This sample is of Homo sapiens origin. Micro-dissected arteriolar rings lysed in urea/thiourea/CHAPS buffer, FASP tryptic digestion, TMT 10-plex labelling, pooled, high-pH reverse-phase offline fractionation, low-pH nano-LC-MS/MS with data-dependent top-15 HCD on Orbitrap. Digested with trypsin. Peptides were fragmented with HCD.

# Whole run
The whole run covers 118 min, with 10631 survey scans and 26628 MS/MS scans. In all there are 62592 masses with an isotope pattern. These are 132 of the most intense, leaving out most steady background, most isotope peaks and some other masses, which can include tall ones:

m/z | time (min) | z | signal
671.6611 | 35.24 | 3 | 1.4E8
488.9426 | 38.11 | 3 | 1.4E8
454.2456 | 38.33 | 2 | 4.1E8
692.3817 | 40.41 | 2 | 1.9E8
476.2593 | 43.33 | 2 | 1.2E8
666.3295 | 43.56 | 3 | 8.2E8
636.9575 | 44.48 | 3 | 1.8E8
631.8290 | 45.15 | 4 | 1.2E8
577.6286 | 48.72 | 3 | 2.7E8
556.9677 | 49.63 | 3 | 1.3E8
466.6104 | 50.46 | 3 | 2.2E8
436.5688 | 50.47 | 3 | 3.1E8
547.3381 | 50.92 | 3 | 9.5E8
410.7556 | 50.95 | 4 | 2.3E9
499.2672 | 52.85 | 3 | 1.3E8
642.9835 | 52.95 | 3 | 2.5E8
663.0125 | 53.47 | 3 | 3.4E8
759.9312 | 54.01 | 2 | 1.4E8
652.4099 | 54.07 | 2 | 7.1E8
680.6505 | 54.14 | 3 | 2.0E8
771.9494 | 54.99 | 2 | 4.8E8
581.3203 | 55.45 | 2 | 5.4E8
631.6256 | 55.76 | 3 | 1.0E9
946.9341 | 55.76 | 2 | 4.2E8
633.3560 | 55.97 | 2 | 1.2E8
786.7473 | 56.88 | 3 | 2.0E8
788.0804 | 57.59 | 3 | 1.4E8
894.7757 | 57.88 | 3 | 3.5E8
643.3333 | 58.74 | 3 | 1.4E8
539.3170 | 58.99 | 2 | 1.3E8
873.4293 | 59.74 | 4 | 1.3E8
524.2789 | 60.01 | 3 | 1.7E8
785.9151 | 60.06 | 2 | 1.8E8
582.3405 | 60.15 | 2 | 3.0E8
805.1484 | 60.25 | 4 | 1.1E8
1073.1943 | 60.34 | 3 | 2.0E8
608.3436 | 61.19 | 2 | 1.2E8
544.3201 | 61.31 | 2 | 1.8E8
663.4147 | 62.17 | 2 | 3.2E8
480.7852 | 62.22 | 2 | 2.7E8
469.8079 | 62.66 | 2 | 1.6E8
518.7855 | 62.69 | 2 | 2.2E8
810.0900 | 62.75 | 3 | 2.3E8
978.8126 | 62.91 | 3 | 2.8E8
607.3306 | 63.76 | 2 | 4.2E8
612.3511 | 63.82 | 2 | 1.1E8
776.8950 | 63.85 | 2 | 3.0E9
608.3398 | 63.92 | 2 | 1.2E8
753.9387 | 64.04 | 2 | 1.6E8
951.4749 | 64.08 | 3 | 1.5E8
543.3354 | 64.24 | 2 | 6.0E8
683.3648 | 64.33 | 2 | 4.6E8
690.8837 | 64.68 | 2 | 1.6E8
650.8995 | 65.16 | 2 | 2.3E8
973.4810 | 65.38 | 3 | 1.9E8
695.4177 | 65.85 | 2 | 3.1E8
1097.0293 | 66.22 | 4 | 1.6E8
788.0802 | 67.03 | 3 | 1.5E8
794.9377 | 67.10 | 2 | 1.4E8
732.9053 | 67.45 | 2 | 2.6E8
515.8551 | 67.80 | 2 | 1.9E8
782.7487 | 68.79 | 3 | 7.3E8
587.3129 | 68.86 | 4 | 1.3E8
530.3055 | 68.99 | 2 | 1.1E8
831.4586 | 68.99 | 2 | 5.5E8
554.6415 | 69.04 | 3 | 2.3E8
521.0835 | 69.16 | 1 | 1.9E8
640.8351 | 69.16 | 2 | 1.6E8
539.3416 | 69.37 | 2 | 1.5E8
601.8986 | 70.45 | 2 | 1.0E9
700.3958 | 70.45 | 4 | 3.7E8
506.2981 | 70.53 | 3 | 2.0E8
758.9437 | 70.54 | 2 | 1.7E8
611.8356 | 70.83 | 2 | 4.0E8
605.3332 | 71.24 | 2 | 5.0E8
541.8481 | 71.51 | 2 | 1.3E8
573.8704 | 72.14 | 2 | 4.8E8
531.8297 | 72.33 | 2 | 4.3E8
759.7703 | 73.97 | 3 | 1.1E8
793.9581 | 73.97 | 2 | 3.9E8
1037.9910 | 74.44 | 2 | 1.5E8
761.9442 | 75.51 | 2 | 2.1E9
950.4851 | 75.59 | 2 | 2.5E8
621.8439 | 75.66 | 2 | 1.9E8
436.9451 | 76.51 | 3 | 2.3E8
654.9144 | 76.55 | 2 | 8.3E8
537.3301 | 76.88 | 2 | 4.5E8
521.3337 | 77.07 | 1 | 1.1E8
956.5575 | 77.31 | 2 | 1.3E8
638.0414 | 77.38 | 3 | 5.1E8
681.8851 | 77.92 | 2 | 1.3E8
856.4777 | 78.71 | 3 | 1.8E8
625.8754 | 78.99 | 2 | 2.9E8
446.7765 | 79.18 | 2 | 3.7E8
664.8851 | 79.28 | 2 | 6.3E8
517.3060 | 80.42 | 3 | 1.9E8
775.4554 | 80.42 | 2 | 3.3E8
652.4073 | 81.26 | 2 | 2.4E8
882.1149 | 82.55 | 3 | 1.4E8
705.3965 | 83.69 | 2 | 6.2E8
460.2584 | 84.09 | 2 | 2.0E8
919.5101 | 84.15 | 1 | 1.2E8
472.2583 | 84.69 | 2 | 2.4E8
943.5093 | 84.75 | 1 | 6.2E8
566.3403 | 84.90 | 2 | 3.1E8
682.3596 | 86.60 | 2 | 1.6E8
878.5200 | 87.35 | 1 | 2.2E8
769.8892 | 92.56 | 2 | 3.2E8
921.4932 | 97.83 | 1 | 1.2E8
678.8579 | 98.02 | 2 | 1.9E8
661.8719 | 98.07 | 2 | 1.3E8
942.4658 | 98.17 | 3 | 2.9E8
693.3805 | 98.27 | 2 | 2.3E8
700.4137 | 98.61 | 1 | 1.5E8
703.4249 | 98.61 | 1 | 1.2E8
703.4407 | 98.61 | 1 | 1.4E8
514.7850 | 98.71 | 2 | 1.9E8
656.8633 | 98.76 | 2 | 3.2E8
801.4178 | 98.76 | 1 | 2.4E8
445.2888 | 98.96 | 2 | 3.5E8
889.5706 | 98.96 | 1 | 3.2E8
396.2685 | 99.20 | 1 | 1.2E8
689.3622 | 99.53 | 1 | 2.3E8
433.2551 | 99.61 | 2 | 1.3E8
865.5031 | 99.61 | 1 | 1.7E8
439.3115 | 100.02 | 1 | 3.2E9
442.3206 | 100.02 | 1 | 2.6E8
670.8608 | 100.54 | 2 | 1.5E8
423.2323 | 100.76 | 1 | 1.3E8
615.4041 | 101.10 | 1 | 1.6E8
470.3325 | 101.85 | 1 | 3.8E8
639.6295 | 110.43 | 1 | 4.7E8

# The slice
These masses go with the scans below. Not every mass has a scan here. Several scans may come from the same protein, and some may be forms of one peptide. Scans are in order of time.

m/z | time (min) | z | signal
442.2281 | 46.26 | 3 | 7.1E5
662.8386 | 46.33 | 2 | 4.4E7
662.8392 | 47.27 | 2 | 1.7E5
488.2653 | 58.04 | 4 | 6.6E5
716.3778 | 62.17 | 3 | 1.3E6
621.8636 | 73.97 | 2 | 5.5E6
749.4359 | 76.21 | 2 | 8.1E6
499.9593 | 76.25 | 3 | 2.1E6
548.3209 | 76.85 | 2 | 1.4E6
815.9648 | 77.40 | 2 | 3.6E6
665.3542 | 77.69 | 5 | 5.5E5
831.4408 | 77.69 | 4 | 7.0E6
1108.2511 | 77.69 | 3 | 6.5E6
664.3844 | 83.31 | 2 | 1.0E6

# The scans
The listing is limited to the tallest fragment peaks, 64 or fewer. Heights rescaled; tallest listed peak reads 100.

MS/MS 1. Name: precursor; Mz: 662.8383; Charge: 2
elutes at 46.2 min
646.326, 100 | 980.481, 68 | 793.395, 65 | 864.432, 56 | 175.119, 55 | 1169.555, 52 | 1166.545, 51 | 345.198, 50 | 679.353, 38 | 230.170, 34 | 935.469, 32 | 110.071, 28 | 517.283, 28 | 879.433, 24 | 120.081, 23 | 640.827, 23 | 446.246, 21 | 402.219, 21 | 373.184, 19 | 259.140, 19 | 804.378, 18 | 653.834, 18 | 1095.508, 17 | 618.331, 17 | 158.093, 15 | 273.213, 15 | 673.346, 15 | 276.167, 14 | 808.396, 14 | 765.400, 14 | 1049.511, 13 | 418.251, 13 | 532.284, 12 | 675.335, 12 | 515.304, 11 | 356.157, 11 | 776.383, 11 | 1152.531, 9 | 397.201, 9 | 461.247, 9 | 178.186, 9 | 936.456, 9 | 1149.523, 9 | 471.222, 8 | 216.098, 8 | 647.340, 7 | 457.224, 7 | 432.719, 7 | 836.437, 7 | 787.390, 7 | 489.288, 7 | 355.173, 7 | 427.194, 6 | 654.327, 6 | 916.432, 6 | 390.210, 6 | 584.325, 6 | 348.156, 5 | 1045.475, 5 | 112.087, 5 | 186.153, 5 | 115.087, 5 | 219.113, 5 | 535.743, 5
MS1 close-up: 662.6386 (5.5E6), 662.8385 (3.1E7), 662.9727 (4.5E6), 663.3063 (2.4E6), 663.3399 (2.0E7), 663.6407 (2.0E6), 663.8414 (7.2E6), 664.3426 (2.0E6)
Possible sequences: {"[+229.1629]-DTAEFAANTR": "99%"}
Protein: Perilipin-1 (PLIN1, O60240)
Interpreted peaks: 112.087 (immonium R-NH3) | 120.081 (immonium F) | 158.093 (y1-NH3) | 175.119 (y1) | 216.098 (int NT) | 219.113 (int FA) | 230.170 (intact tag) | 259.140 (y2-NH3) | 276.167 (y2) | 345.198 (b1) | 348.156 (int AEF) | 373.184 (y3-NH3) | 390.210 (y3) | 418.251 (a2) | 446.246 (b2) | 461.247 (y4) | 489.288 (a3) | 517.283 (b3) | 532.284 (y5) | 618.331 (a4) | 646.326 (b4) | 653.834 (precursor-H2O²⁺) | 654.327 (precursor-NH3²⁺) | 679.353 (y6) | 765.400 (a5) | 793.395 (b5) | 808.396 (y7) | 836.437 (a6) | 864.432 (b6) | 879.433 (y8) | 935.469 (b7) | 980.481 (y9) | 1049.511 (b8)
Probable co-eluting peptide: [+229.1629]-GDLC[+57.0215]EHEENPC[+57.0215]QLR, 3+, precursor 662.64. Ions: 402.219 (b2) | 515.304 (b3) | 673.346 (y5) | 675.335 (b4) | 787.390 (y6) | 804.378 (b5) | 916.432 (y7) | 1045.475 (y8)

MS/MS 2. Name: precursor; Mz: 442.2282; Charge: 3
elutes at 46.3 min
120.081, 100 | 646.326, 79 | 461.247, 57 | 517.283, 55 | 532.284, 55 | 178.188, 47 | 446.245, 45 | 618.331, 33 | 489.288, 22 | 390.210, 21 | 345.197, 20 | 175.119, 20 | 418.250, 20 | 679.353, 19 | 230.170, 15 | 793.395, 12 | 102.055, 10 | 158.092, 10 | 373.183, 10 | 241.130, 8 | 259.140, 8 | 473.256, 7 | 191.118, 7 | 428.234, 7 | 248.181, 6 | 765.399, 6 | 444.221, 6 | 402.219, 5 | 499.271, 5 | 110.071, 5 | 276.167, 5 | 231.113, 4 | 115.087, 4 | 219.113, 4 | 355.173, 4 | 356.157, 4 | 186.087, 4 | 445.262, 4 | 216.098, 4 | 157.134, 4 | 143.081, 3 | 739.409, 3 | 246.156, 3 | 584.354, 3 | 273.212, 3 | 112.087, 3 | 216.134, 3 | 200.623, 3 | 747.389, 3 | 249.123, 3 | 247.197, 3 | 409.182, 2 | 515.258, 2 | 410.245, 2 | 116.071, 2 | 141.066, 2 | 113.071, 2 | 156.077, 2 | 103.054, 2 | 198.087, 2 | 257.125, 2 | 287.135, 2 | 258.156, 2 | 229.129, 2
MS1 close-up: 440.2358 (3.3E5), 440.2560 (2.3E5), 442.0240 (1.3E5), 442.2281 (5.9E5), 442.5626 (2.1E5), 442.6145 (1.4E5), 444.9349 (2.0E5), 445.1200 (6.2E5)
The same neutral mass as scan 1, at another charge and at about the same time. The peaks in common include scan 1's b4, b5, y1, y2, y3, y4, y5 and y6.
Possible sequences: {"[+229.1629]-DTAEFAANTR": "99%"}
Protein: Perilipin-1 (PLIN1, O60240)
Interpreted peaks: 102.055 (immonium E) | 112.087 (immonium R-NH3) | 115.087 (int AA-CO) | 120.081 (immonium F) | 143.081 (int AA) | 158.092 (y1-NH3) | 175.119 (y1) | 186.087 (int AN) | 191.118 (int FA-CO) | 198.087 (int NT-H2O) | 216.098 (int NT) | 219.113 (int FA) | 230.170 (intact tag) | 257.125 (int AAN) | 258.156 (y2-H2O) | 259.140 (y2-NH3) | 276.167 (y2) | 287.135 (int ANT) | 345.197 (b1) | 373.183 (y3-NH3) | 390.210 (y3) | 418.250 (a2) | 428.234 (b2-H2O) | 444.221 (y4-NH3) | 446.245 (b2) | 461.247 (y4) | 489.288 (a3) | 499.271 (b3-H2O) | 515.258 (y5-NH3) | 517.283 (b3) | 532.284 (y5) | 618.331 (a4) | 646.326 (b4) | 679.353 (y6) | 765.399 (a5) | 793.395 (b5)

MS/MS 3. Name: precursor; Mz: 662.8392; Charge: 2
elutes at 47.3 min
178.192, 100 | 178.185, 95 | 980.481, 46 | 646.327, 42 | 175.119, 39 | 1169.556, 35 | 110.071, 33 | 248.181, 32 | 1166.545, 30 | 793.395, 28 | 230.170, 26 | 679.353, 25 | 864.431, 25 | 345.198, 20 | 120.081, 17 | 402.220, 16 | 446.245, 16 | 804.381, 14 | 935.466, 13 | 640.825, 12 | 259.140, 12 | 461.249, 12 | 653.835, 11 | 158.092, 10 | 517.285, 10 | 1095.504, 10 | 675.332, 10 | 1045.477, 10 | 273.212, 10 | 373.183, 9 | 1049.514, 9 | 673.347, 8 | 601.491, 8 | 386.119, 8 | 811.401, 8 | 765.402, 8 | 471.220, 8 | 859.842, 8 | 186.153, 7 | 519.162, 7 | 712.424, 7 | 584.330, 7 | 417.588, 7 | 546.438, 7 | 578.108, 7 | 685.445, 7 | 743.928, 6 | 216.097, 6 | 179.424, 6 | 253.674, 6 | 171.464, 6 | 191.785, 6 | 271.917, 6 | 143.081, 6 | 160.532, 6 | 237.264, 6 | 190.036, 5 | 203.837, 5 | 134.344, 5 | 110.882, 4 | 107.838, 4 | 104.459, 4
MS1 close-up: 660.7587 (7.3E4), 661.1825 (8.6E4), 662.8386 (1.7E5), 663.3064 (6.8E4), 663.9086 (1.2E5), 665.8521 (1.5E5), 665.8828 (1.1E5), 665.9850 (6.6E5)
The same neutral mass as scan 2, in a different charge state. The peaks in common include scan 2's b1, b2, b3, b4, b5, y1, y4 and y6.
Possible sequences: {"[+229.1629]-DTAEFAANTR": "99%"}
Protein: Perilipin-1 (PLIN1, O60240)
Interpreted peaks: 120.081 (immonium F) | 158.092 (y1-NH3) | 175.119 (y1) | 230.170 (intact tag) | 259.140 (y2-NH3) | 345.198 (b1) | 373.183 (y3-NH3) | 446.245 (b2) | 461.249 (y4) | 517.285 (b3) | 646.327 (b4) | 653.835 (precursor-H2O²⁺) | 679.353 (y6) | 765.402 (a5) | 793.395 (b5) | 864.431 (b6) | 935.466 (b7) | 980.481 (y9) | 1049.514 (b8)

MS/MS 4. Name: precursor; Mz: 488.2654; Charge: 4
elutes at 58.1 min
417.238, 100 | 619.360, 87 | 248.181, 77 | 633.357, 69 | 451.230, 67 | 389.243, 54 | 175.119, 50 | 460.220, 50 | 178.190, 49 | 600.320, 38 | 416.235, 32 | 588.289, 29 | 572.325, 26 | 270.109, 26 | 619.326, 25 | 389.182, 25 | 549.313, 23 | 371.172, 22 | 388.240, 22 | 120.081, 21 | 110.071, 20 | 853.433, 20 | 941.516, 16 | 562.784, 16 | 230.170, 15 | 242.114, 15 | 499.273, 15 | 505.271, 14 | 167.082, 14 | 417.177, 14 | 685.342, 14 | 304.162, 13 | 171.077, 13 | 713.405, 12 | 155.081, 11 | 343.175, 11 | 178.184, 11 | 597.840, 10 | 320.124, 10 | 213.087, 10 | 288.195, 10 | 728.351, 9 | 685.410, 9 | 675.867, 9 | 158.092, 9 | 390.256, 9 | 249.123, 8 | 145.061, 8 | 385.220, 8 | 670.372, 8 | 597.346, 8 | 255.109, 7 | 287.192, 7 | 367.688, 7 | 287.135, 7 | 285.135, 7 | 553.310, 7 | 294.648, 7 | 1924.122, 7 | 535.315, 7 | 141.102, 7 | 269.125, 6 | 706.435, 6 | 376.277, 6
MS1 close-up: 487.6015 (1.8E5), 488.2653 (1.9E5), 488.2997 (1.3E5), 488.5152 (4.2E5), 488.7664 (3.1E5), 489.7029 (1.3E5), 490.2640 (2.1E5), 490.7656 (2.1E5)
Possible sequences: {"[+229.1629]-Q[-17.0265]ASTLIDRPAPHFER": "70%"}
Protein: Band 4.1-like protein 2 (EPB41L2, O43491), if the peptide is right
Interpreted peaks: 110.071 (immonium H) | 120.081 (immonium F) | 158.092 (y1-NH3) | 175.119 (y1) | 230.170 (intact tag) | 287.135 (y2-NH3) | 294.648 (y4²⁺) | 304.162 (y2) | 343.175 (y5²⁺) | 385.220 (int IDR) | 451.230 (y3) | 499.273 (b3) | 505.271 (y8²⁺) | 549.313 (b8²⁺) | 562.784 (y9²⁺) | 572.325 (a4) | 588.289 (y4) | 597.840 (b9²⁺) | 600.320 (b4) | 619.326 (y10²⁺) | 633.357 (b10²⁺) | 675.867 (y11²⁺) | 685.342 (y5) | 685.410 (a5) | 713.405 (b5) | 853.433 (y7) | 941.516 (b7)

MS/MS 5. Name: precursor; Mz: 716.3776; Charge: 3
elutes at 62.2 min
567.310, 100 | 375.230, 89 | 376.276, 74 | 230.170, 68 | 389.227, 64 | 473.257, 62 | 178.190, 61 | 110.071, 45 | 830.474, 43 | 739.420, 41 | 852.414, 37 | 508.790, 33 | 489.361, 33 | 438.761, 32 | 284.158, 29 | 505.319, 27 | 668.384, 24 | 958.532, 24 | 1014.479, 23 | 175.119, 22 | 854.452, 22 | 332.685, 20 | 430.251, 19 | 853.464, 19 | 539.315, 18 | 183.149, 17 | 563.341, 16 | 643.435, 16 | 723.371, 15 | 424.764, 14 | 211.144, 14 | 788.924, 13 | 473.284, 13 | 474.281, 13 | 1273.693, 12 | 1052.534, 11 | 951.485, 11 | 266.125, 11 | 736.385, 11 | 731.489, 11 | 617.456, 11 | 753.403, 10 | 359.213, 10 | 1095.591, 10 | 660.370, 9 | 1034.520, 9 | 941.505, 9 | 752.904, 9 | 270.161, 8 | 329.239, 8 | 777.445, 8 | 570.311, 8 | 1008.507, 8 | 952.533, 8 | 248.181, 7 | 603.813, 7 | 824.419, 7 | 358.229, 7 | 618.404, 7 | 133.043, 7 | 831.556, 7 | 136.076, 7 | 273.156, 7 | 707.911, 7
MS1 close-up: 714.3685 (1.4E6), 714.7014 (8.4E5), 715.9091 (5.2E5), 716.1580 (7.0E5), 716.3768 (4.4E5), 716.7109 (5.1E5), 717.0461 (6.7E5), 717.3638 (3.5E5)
Possible sequences: {"[+229.1629]-EAHPLVASVC[+57.0215]N[+0.9840]AYEK[+229.1629]": "99%"}
Protein: Perilipin-1 (PLIN1, O60240)
Interpreted peaks: 110.071 (immonium H) | 133.043 (immonium C(cam)) | 136.076 (immonium Y) | 183.149 (int PL-CO) | 211.144 (int PL) | 230.170 (intact tag) | 284.158 (b3²⁺) | 332.685 (b4²⁺) | 359.213 (b1) | 376.276 (y1) | 389.227 (b5²⁺) | 430.251 (b2) | 438.761 (b6²⁺) | 474.281 (b7²⁺) | 505.319 (y2) | 508.790 (b8-H2O²⁺) | 539.315 (a3) | 567.310 (b3) | 668.384 (y3) | 739.420 (y4) | 777.445 (b5) | 854.452 (y5) | 1014.479 (y6)

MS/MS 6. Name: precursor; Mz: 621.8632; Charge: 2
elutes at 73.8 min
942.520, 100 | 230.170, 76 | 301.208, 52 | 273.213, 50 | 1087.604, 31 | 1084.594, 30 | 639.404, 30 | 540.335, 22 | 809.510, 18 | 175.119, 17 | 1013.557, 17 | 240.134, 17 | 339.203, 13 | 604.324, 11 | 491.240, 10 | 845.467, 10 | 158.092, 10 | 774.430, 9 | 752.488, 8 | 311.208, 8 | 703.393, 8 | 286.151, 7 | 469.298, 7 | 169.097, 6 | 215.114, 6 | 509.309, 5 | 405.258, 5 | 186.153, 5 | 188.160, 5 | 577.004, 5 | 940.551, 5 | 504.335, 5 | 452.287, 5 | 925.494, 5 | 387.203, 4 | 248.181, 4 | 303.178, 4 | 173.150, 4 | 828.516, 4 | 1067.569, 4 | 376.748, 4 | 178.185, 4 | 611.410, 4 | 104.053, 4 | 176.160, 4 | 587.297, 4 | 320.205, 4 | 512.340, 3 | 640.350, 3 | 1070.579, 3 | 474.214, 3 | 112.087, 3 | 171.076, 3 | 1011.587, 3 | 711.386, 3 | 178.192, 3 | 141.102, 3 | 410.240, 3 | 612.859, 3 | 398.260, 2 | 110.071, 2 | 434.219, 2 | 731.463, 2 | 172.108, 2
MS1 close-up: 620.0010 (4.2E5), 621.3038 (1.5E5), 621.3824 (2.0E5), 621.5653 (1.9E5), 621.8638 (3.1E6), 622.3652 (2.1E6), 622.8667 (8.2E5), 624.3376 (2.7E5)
Possible sequences: {"[+229.1629]-APAAVLGMAGR": "99%"}
Protein: Perilipin-1 (PLIN1, O60240)
Interpreted peaks: 104.053 (immonium M) | 112.087 (immonium R-NH3) | 141.102 (int PA-CO) | 158.092 (y1-NH3) | 169.097 (int PA) | 175.119 (y1) | 215.114 (y2-NH3) | 230.170 (intact tag) | 240.134 (int PAA) | 273.213 (a1) | 286.151 (y3-NH3) | 301.208 (b1) | 303.178 (y3) | 339.203 (int PAAV) | 398.260 (b2) | 434.219 (y4) | 452.287 (int PAAVL) | 469.298 (b3) | 474.214 (y5-NH3) | 491.240 (y5) | 509.309 (int PAAVLG) | 512.340 (a4) | 540.335 (b4) | 587.297 (y6-NH3) | 604.324 (y6) | 611.410 (a5) | 612.859 (precursor-H2O²⁺) | 639.404 (b5) | 703.393 (y7) | 752.488 (b6) | 774.430 (y8) | 809.510 (b7) | 845.467 (y9) | 925.494 (y10-NH3) | 940.551 (b8) | 942.520 (y10) | 1011.587 (b9)

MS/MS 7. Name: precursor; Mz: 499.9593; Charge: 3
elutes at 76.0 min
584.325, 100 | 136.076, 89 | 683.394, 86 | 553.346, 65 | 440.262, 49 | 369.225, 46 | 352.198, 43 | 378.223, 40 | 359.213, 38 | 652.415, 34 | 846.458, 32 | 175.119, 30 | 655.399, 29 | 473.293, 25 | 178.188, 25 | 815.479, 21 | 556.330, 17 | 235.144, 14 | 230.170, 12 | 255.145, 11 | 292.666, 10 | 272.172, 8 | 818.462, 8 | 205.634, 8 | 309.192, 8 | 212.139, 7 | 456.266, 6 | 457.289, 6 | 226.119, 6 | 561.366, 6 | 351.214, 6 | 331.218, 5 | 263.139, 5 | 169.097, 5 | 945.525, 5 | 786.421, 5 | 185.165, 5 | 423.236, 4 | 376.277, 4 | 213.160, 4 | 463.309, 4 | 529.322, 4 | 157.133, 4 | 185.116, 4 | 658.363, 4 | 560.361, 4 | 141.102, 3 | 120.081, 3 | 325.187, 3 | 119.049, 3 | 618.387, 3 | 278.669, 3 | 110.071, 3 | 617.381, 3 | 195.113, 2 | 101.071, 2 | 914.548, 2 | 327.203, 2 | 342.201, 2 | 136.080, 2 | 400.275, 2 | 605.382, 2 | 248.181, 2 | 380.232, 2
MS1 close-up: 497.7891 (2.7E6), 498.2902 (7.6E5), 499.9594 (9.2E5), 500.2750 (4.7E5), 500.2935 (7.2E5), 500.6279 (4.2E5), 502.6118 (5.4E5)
Possible sequences: {"[+229.1629]-TPQVYTIPPPR": "98%"}
Interpreted peaks: 101.071 (immonium Q) | 136.076 (immonium Y) | 175.119 (y1) | 185.116 (y3²⁺) | 230.170 (intact tag) | 255.145 (y2-NH3) | 272.172 (y2) | 325.187 (int PQV) | 331.218 (b1) | 351.214 (y3-H2O) | 352.198 (y3-NH3) | 369.225 (y3) | 400.275 (a2) | 556.330 (b3) | 584.325 (y10²⁺) | 655.399 (b4) | 818.462 (b5)

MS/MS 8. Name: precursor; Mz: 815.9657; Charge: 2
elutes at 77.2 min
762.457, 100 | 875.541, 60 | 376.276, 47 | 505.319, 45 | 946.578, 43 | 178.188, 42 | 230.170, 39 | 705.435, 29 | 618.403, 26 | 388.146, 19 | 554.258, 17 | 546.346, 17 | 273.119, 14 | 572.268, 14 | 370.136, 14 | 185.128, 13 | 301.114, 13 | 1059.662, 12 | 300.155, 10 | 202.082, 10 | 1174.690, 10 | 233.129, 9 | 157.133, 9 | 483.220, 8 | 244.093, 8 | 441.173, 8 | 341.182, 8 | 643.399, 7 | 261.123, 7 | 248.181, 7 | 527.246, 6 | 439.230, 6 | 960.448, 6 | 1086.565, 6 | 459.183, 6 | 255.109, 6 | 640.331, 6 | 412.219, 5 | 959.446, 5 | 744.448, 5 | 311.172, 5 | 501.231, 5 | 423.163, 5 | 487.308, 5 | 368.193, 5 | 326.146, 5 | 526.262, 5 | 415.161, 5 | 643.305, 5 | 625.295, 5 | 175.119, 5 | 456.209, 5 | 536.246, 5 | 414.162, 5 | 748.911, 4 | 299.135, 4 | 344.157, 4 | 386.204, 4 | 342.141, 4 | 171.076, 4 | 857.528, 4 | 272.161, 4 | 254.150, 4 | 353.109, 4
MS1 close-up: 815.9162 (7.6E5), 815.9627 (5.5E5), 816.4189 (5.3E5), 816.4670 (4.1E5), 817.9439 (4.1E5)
Possible sequences: {"LASGGADLALGSIEK[+229.1629]": "99%"}
Protein: Perilipin-1 (PLIN1, O60240)
Interpreted peaks: 157.133 (a2) | 185.128 (b2) | 202.082 (int SGG) | 230.170 (intact tag) | 244.093 (int GAD) | 254.150 (b3-H2O) | 272.161 (b3) | 273.119 (int ASGG) | 300.155 (int ADL) | 301.114 (int GGAD) | 311.172 (b4-H2O) | 368.193 (b5-H2O) | 376.276 (y1) | 386.204 (b5) | 439.230 (b6-H2O) | 487.308 (y2-H2O) | 505.319 (y2) | 554.258 (b7-H2O) | 572.268 (b7) | 618.403 (y3) | 705.435 (y4) | 744.448 (y5-H2O) | 762.457 (y5) | 857.528 (y6-H2O) | 875.541 (y6) | 946.578 (y7) | 1059.662 (y8) | 1174.690 (y9)

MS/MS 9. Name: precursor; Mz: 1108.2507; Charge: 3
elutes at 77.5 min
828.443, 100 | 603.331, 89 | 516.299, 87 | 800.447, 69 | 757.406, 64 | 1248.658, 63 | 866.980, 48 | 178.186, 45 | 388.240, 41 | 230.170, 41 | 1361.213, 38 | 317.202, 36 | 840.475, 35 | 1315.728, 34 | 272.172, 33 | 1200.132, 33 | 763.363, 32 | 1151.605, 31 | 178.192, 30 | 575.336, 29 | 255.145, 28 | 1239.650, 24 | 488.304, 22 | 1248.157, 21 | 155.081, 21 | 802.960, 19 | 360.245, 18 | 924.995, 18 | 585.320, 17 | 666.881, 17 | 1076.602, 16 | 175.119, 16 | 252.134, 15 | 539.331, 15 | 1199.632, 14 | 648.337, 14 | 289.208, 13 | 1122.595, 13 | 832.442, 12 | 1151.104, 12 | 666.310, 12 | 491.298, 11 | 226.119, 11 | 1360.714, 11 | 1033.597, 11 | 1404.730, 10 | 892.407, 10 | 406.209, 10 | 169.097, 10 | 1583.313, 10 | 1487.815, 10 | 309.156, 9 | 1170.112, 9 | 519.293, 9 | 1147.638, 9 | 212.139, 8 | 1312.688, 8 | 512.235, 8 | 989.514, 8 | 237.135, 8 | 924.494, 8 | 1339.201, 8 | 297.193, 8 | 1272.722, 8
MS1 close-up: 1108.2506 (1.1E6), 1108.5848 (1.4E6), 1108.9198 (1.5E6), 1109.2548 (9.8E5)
Possible sequences: {"[+229.1629]-SAQSPGAPPGPGLEDEVATPAAPRPGFPAVPR": "99%"}
Protein: Perilipin-1 (PLIN1, O60240)
Interpreted peaks: 155.081 (int PG) | 169.097 (int AP) | 175.119 (y1) | 226.119 (int PGA) | 230.170 (intact tag) | 252.134 (int PPG) | 255.145 (y2-NH3) | 272.172 (y2) | 289.208 (a1) | 309.156 (int PGPG) | 317.202 (b1) | 360.245 (a2) | 388.240 (b2) | 406.209 (int PPGPG) | 488.304 (a3) | 512.235 (int PGLED) | 516.299 (b3) | 519.293 (int PPGPGL) | 539.331 (y5) | 575.336 (a4) | 585.320 (b4-H2O) | 603.331 (b4) | 666.881 (y13²⁺) | 757.406 (b6) | 800.447 (a7) | 828.443 (b7) | 840.475 (y8) | 866.980 (y17²⁺) | 924.494 (y18²⁺) | 1076.602 (y10-NH3) | 1122.595 (y22²⁺) | 1147.638 (y11-NH3) | 1151.104 (y23²⁺) | 1151.605 (y23²⁺ isotope) | 1199.632 (y24²⁺) | 1200.132 (y24²⁺ isotope) | 1239.650 (y25-NH3²⁺) | 1248.157 (y25²⁺) | 1315.728 (y13-NH3) | 1360.714 (y28²⁺) | 1487.815 (y15-NH3)

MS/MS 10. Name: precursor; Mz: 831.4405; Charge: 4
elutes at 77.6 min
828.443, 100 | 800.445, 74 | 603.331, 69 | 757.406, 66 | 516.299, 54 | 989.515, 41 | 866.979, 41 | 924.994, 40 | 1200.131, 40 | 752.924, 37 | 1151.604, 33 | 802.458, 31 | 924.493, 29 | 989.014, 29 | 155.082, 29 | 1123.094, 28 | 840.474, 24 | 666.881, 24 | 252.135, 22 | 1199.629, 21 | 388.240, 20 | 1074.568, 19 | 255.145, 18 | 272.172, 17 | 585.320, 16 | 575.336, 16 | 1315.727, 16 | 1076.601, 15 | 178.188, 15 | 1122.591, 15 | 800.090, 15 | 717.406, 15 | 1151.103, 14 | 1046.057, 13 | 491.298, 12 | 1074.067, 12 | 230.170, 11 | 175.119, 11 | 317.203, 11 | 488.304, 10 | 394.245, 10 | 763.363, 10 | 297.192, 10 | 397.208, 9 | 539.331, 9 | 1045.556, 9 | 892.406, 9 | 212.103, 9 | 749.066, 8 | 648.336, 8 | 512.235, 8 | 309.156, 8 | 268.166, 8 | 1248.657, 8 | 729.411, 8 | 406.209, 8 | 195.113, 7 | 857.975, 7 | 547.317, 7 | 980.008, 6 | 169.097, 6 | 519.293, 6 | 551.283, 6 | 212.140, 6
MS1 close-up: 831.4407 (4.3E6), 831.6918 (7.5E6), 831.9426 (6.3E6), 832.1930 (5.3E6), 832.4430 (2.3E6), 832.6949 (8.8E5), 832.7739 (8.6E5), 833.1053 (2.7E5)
Same neutral mass as scan 9, at another charge and at about the same time. The peaks in common include scan 9's y5, y8, y13²⁺, y17²⁺, y18²⁺, y22²⁺, y23²⁺ and y24²⁺.
Possible sequences: {"[+229.1629]-SAQSPGAPPGPGLEDEVATPAAPRPGFPAVPR": "99%"}
Protein: Perilipin-1 (PLIN1, O60240)
Interpreted peaks: 155.082 (int PG) | 169.097 (int AP) | 175.119 (y1) | 195.113 (int PP) | 212.103 (int GPG) | 230.170 (intact tag) | 252.135 (int PPG) | 255.145 (y2-NH3) | 268.166 (int PGL) | 272.172 (y2) | 309.156 (int PGPG) | 317.203 (b1) | 388.240 (b2) | 397.208 (int PGLE) | 406.209 (int PPGPG) | 488.304 (a3) | 512.235 (int PGLED) | 516.299 (b3) | 519.293 (int PPGPGL) | 539.331 (y5) | 547.317 (y10²⁺) | 551.283 (int PGPGLE) | 575.336 (a4) | 585.320 (b4-H2O) | 603.331 (b4) | 666.881 (y13²⁺) | 717.406 (y14²⁺) | 729.411 (a6) | 752.924 (y15²⁺) | 757.406 (b6) | 800.090 (y24³⁺) | 800.445 (a7) | 802.458 (y16²⁺) | 828.443 (b7) | 840.474 (y8) | 857.975 (y17-H2O²⁺) | 866.979 (y17²⁺) | 924.493 (y18²⁺) | 924.994 (y18²⁺ isotope) | 980.008 (y19-H2O²⁺) | 989.014 (y19²⁺) | 989.515 (y19²⁺ isotope) | 1045.556 (y20²⁺) | 1046.057 (y20²⁺ isotope) | 1074.067 (y21²⁺) | 1074.568 (y21²⁺ isotope) | 1076.601 (y10-NH3) | 1122.591 (y22²⁺) | 1123.094 (y22²⁺ isotope) | 1151.103 (y23²⁺) | 1151.604 (y23²⁺ isotope) | 1199.629 (y24²⁺) | 1200.131 (y24²⁺ isotope) | 1315.727 (y13-NH3)

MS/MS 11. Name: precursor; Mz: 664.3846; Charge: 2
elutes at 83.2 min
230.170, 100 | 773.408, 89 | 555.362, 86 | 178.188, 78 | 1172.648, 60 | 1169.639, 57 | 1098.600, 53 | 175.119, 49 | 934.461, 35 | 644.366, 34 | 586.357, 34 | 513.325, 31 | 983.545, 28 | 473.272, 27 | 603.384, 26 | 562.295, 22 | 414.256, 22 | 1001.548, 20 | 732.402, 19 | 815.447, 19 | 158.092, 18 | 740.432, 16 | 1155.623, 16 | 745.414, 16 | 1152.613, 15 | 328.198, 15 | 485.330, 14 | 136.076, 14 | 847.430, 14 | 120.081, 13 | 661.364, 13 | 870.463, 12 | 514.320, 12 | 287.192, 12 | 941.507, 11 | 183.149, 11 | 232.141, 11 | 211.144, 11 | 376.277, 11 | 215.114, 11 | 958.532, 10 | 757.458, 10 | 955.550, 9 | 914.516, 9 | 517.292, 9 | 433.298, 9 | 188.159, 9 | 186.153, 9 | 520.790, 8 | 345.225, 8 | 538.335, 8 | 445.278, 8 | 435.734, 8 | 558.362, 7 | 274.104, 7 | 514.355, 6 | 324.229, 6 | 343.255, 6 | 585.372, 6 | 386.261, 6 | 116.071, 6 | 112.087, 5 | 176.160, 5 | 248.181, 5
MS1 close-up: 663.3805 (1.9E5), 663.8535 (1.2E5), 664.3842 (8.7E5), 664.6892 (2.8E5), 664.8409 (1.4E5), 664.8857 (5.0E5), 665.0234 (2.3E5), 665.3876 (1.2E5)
Possible sequences: {"[+229.1629]-PSVMEPILGR": "99%"}
Protein: Perilipin-1 (PLIN1, O60240)
Interpreted peaks: 112.087 (immonium R-NH3) | 158.092 (y1-NH3) | 175.119 (y1) | 215.114 (y2-NH3) | 230.170 (intact tag) | 232.141 (y2) | 324.229 (int PIL) | 328.198 (y3-NH3) | 345.225 (y3) | 386.261 (a2) | 414.256 (b2) | 485.330 (a3) | 513.325 (b3) | 538.335 (y5-NH3) | 555.362 (y5) | 644.366 (b4) | 745.414 (a5) | 773.408 (b5) | 815.447 (y7) | 870.463 (b6) | 914.516 (y8) | 955.550 (a7) | 983.545 (b7) | 1001.548 (y9)

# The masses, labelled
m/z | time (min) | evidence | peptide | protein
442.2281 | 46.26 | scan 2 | [+229.1629]-DTAEFAANTR | PLIN1
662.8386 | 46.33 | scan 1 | [+229.1629]-DTAEFAANTR | PLIN1
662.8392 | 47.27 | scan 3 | [+229.1629]-DTAEFAANTR | PLIN1
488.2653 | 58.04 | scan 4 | [+229.1629]-Q[-17.0265]ASTLIDRPAPHFER (uncertain) | EPB41L2, if the peptide is right
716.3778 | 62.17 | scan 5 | [+229.1629]-EAHPLVASVC[+57.0215]N[+0.9840]AYEK[+229.1629] | PLIN1
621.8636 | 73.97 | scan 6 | [+229.1629]-APAAVLGMAGR | PLIN1
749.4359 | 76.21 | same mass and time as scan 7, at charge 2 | [+229.1629]-TPQVYTIPPPR | -
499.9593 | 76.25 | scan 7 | [+229.1629]-TPQVYTIPPPR | -
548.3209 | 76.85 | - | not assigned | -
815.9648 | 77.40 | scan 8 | LASGGADLALGSIEK[+229.1629] | PLIN1
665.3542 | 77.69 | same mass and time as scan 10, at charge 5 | [+229.1629]-SAQSPGAPPGPGLEDEVATPAAPRPGFPAVPR | PLIN1
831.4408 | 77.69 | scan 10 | [+229.1629]-SAQSPGAPPGPGLEDEVATPAAPRPGFPAVPR | PLIN1
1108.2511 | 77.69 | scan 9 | [+229.1629]-SAQSPGAPPGPGLEDEVATPAAPRPGFPAVPR | PLIN1
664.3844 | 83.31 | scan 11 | [+229.1629]-PSVMEPILGR | PLIN1

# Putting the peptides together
- Scans 1, 2, 3, 5, 6, 8, 9, 10 and 11: 6 peptides of Perilipin-1 (PLIN1, O60240). These scans cover residues 46-60, 159-168, 172-186, 353-363, 458-489 and 503-512 of its 522 residues.